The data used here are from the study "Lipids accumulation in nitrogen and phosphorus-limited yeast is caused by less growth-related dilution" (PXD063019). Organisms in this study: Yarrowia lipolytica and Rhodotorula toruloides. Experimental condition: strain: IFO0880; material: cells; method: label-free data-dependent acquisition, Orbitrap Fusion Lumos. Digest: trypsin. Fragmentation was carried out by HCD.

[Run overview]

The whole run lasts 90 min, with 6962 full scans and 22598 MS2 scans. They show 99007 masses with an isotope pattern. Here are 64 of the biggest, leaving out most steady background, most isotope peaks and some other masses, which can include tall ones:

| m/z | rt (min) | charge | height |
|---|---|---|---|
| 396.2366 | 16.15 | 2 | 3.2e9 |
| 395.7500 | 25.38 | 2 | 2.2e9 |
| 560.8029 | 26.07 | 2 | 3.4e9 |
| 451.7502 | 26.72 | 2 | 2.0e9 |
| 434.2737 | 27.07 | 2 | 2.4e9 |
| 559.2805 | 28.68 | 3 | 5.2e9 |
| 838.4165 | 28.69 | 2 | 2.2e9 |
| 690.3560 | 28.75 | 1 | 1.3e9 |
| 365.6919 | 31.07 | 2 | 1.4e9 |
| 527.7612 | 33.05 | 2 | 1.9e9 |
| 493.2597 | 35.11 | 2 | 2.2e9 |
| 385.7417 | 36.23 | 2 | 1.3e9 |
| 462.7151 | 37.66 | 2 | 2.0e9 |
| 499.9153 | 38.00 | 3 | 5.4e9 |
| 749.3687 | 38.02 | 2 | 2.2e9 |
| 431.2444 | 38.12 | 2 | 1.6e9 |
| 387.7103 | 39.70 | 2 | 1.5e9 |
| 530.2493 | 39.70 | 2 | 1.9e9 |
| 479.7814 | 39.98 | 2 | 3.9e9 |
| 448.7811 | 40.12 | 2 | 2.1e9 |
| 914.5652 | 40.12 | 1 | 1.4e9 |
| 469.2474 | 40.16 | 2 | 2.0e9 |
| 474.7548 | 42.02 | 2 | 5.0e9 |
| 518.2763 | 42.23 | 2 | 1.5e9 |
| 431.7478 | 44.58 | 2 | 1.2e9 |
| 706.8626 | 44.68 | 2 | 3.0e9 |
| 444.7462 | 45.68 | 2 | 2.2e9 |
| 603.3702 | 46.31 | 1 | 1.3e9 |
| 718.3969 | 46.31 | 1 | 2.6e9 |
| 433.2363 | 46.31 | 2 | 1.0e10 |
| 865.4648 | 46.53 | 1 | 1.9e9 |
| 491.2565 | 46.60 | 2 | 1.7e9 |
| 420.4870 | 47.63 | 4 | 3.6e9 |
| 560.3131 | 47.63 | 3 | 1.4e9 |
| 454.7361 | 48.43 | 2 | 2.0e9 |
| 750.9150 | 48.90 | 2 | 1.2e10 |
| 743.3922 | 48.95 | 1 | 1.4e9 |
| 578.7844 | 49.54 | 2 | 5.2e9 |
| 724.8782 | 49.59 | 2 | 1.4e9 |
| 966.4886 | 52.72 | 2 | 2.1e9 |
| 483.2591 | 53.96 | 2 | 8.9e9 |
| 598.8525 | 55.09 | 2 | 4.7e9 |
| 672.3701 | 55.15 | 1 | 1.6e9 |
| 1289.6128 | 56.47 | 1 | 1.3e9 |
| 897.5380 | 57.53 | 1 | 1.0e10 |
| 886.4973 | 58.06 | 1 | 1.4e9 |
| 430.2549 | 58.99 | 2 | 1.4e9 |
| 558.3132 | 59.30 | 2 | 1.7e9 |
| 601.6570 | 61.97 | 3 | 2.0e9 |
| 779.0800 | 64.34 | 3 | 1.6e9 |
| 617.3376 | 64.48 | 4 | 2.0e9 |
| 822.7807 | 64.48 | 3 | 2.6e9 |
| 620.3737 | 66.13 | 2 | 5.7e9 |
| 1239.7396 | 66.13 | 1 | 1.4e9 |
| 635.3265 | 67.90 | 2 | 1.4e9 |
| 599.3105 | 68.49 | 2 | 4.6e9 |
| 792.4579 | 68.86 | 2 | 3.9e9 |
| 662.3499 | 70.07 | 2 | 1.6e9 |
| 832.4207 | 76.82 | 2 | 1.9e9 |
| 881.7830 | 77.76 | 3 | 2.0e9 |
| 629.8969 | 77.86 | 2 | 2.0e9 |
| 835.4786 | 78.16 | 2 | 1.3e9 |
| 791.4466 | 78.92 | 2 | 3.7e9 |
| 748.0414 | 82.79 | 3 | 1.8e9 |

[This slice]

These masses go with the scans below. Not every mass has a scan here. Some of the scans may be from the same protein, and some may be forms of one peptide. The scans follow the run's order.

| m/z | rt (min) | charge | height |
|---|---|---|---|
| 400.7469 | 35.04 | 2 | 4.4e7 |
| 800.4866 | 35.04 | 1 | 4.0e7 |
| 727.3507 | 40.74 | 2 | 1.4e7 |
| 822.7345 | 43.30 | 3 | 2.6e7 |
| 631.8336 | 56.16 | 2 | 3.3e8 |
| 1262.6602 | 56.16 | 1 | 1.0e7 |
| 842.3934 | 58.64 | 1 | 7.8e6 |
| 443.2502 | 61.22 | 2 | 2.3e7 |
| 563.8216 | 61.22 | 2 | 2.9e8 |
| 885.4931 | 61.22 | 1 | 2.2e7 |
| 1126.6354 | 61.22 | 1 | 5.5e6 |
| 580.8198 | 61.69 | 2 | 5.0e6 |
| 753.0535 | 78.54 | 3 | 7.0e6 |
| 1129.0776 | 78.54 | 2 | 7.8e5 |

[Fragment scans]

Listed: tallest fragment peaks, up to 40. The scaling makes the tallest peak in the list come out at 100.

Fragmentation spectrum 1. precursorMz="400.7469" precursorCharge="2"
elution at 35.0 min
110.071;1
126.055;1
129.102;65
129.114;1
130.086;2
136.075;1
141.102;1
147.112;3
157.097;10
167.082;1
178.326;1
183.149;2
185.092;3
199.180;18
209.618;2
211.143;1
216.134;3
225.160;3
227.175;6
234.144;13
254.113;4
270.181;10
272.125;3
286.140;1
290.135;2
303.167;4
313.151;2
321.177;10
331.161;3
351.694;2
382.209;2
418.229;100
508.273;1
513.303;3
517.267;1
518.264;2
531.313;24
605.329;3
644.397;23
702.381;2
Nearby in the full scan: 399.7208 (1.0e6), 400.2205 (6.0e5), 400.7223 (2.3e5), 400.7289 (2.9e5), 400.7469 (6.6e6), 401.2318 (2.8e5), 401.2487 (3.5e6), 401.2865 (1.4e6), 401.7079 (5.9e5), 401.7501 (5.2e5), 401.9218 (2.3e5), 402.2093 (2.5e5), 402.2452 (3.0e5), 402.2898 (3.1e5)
Best candidate: GVIIPSSK [firm]
Labelled peaks:
  129.102 a2
  130.086 y1-NH3
  147.112 y1
  157.097 b2
  167.082 PS-H2O internal
  183.149 IP-CO internal
  185.092 PS internal
  199.180 II-CO internal
  209.618 y4++
  211.143 IP internal
  216.134 y2-H2O
  227.175 II internal
  234.144 y2
  254.113 PSS-H2O internal
  270.181 b3
  272.125 PSS internal
  303.167 y3-H2O
  321.177 y3
  418.229 y4
  513.303 y5-H2O
  531.313 y5
  644.397 y6

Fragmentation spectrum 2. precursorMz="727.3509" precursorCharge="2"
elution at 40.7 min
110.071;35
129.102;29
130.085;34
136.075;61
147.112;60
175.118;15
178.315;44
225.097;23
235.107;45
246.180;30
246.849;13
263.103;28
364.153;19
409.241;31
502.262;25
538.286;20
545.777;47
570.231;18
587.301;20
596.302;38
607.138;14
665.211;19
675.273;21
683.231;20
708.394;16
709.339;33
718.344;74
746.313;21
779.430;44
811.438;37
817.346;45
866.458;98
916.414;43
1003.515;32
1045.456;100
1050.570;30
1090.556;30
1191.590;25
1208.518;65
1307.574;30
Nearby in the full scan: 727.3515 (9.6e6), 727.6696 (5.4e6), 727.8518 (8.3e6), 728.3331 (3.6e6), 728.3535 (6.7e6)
Best candidate: N(+0.98)FTSHSAAVEYVK [firm]
Labelled peaks:
  110.071 imm(H)
  129.102 y1-H2O
  130.085 y1-NH3
  136.075 imm(Y)
  147.112 y1
  225.097 SH internal
  235.107 a2
  246.180 y2
  263.103 b2
  364.153 b3
  409.241 y3
  502.262 y9++
  538.286 y4
  545.777 y10++
  570.231 b5-H2O
  587.301 y11-H2O++
  596.302 y11++
  675.273 b6
  708.394 y6
  718.344 precursor-H2O++
  746.313 b7
  779.430 y7
  817.346 b8
  866.458 y8
  916.414 b9
  1003.515 y9
  1045.456 b10
  1090.556 y10
  1191.590 y11
  1208.518 b11
  1307.574 b12

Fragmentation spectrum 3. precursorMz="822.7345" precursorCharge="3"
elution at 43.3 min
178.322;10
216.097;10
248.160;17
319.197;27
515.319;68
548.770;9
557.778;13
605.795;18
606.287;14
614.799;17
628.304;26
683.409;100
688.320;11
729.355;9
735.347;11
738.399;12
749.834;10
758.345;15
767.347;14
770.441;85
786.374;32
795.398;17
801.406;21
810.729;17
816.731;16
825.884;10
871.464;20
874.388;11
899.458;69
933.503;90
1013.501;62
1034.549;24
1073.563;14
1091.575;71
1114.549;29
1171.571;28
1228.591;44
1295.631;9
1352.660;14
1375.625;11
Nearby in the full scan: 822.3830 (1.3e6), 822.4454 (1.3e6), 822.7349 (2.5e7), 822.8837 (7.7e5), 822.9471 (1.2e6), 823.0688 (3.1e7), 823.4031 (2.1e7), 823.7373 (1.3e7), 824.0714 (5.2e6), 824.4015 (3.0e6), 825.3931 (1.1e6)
Best candidate: RIGEGDTGLNTGGM(+15.99)GTYSPAPVATK [firm]
Labelled peaks:
  216.097 NT internal
  248.160 y2
  319.197 y3
  515.319 y5
  548.770 b11-H2O++
  557.778 b11++
  605.795 b13-H2O++
  606.287 b13-NH3++
  614.799 b13++
  628.304 b6
  683.409 y7
  688.320 b14++
  729.355 b7
  758.345 b16-H2O++
  767.347 b16++
  770.441 y8
  786.374 b8
  801.406 precursor-CH4SO+++
  816.731 precursor-H2O+++
  871.464 a9
  899.458 b9
  933.503 y9
  1013.501 b10
  1034.549 y10
  1073.563 y11-H2O
  1091.575 y11
  1114.549 b11
  1171.571 b12
  1228.591 b13
  1295.631 y13
  1352.660 y14
  1375.625 b14

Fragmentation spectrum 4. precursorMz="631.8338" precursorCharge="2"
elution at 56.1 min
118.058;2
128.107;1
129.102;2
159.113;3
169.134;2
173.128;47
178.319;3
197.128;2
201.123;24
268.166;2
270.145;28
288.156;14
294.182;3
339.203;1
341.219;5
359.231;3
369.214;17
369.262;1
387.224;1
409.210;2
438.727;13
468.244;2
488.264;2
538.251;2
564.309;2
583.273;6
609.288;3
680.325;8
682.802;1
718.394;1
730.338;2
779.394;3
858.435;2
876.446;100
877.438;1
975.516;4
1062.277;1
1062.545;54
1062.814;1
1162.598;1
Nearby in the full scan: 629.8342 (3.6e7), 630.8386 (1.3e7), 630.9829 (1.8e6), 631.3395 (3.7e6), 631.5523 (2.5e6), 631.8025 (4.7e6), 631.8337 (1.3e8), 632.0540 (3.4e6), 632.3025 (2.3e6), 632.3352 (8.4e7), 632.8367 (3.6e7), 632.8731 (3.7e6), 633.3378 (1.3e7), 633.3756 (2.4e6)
Best candidate: TVSVPVAAEDFK [firm]
Labelled peaks:
  129.102 y1-H2O
  169.134 VP-CO internal
  173.128 a2
  197.128 VP internal
  201.123 b2
  268.166 PVA internal
  270.145 b3-H2O
  288.156 b3
  294.182 y2
  339.203 PVAA internal
  359.231 a4
  369.214 b4-H2O
  387.224 b4
  409.210 y3
  438.727 y8++
  468.244 PVAAE internal
  488.264 y9++
  538.251 y4
  583.273 PVAAED internal
  609.288 y5
  680.325 y6
  779.394 y7
  858.435 y8-H2O
  876.446 y8
  975.516 y9
  1062.545 y10

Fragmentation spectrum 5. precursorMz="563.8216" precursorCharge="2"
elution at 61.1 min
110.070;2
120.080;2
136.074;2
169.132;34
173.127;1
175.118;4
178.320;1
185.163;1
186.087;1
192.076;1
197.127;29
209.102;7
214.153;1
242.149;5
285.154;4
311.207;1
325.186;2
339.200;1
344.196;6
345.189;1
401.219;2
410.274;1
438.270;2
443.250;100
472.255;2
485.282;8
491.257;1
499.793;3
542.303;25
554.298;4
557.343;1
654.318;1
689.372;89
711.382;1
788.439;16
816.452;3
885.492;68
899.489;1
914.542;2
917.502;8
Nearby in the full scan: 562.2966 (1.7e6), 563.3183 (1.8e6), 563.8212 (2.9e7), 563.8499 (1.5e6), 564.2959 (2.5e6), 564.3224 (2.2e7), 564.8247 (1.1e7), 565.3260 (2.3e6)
Best candidate: AGIPVFGPNVR [firm]
Labelled peaks:
  120.080 imm(F)
  169.132 PV-CO internal
  175.118 y1
  197.127 PV internal
  214.153 a3
  242.149 b3
  311.207 a4
  339.200 b4
  344.196 PVF internal
  345.189 y6++
  401.219 PVFG internal
  410.274 a5
  438.270 b5
  443.250 y8++
  485.282 y4
  499.793 y9++
  542.303 y5
  689.372 y6
  788.439 y7
  885.492 y8

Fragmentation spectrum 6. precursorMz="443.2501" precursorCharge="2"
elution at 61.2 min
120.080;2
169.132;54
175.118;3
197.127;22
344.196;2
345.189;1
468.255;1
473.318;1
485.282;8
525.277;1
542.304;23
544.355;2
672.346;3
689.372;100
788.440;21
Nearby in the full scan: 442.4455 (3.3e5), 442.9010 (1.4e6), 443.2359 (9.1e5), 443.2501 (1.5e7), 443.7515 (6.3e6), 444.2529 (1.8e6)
Compared with scan 5, the neutral mass is about 241.14 Da lighter. The two peak together, so the shorter may have broken off the longer in the ion source. The peaks in common include scan 5's y1, y4, y5, y6, y6++ and y7. Moved by the same mass: scan 5's b5 to 197.127 (b2 here).
Best candidate: PVFGPNVR [firm]
Labelled peaks:
  120.080 imm(F)
  169.132 a2
  175.118 y1
  197.127 b2
  344.196 b3
  345.189 y6++
  468.255 y4-NH3
  485.282 y4
  525.277 y5-NH3
  542.304 y5
  672.346 y6-NH3
  689.372 y6
  788.440 y7

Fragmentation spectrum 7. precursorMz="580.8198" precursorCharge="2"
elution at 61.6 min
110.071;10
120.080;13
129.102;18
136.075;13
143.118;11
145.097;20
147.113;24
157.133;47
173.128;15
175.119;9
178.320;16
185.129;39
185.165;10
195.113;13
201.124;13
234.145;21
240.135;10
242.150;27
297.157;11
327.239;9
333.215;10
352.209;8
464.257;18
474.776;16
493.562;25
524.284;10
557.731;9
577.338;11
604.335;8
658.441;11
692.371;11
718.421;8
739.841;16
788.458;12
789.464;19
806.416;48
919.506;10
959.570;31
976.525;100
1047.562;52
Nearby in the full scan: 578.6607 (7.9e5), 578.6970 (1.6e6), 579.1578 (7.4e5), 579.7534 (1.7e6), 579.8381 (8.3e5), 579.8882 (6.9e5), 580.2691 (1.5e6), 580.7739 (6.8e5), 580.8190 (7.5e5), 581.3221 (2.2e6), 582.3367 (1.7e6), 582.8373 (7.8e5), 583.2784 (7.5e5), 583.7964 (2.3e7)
Best candidate: IAGLNDIMVSK [firm]
Labelled peaks:
  129.102 y1-H2O
  147.113 y1
  157.133 a2
  185.129 b2
  234.145 y2
  242.150 b3
  333.215 y3
  464.257 y4
  524.284 y10++
  577.338 y5
  692.371 y6
  806.416 y7
  919.506 y8
  976.525 y9
  1047.562 y10

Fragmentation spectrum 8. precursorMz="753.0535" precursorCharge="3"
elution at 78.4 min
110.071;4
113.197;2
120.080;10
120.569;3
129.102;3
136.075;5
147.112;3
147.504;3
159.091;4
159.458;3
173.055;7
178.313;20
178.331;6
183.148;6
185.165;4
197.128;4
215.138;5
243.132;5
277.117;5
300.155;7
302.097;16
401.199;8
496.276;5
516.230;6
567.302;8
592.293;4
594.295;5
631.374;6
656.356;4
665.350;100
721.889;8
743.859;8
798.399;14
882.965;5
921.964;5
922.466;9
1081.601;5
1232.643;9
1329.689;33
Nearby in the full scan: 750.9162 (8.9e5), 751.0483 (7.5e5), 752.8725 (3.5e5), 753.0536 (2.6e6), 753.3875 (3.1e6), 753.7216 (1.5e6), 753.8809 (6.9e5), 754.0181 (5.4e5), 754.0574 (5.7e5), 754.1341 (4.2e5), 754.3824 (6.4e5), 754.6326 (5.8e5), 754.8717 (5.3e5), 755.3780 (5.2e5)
Best candidate: GDEITIDALPPNVYVFHAGTK [good]
Labelled peaks:
  110.071 imm(H)
  120.080 imm(F)
  129.102 y1-H2O
  136.075 imm(Y)
  147.112 y1
  173.055 b2
  197.128 IT-H2O internal
  215.138 IT internal
  243.132 EI internal
  300.155 IDA internal
  302.097 b3
  401.199 TIDA internal
  516.230 b5
  665.350 y12++
  721.889 y13++
  922.466 y8
  1232.643 y11
  1329.689 y12

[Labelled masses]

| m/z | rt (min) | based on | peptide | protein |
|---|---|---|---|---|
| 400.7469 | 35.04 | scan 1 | GVIIPSSK | Aminoimidazole ribonucleotide synthetase (A0A0K3CDP7) |
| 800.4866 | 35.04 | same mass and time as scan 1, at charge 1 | GVIIPSSK | Aminoimidazole ribonucleotide synthetase (A0A0K3CDP7) |
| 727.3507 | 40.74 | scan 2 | N(+0.98)FTSHSAAVEYVK | Aminoimidazole ribonucleotide synthetase (A0A0K3CDP7) |
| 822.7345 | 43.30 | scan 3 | RIGEGDTGLNTGGM(+15.99)GTYSPAPVATK | Aminoimidazole ribonucleotide synthetase (A0A0K3CDP7) |
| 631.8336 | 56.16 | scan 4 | TVSVPVAAEDFK | Aminoimidazole ribonucleotide synthetase (A0A0K3CDP7) |
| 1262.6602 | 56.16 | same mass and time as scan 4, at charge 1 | TVSVPVAAEDFK | Aminoimidazole ribonucleotide synthetase (A0A0K3CDP7) |
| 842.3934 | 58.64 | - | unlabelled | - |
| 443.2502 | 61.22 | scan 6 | PVFGPNVR | Aminoimidazole ribonucleotide synthetase (A0A0K3CDP7) |
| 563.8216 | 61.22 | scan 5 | AGIPVFGPNVR | Aminoimidazole ribonucleotide synthetase (A0A0K3CDP7) |
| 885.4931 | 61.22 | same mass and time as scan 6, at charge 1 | PVFGPNVR | Aminoimidazole ribonucleotide synthetase (A0A0K3CDP7) |
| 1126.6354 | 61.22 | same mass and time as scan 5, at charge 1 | AGIPVFGPNVR | Aminoimidazole ribonucleotide synthetase (A0A0K3CDP7) |
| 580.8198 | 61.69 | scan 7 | IAGLNDIMVSK | Aminoimidazole ribonucleotide synthetase (A0A0K3CDP7) |
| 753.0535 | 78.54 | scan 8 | GDEITIDALPPNVYVFHAGTK | Aminoimidazole ribonucleotide synthetase (A0A0K3CDP7) |
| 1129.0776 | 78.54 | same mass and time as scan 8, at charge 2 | GDEITIDALPPNVYVFHAGTK | Aminoimidazole ribonucleotide synthetase (A0A0K3CDP7) |

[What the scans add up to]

- Scans 1, 2, 3, 4, 5, 6, 7 and 8: 8 peptides of Aminoimidazole ribonucleotide synthetase (FGENESH: predicted gene_5.449, A0A0K3CDP7). These scans cover residues 55-66, 99-109, 136-148, 166-173, 177-187, 229-253 and 361-381 of its 796 residues.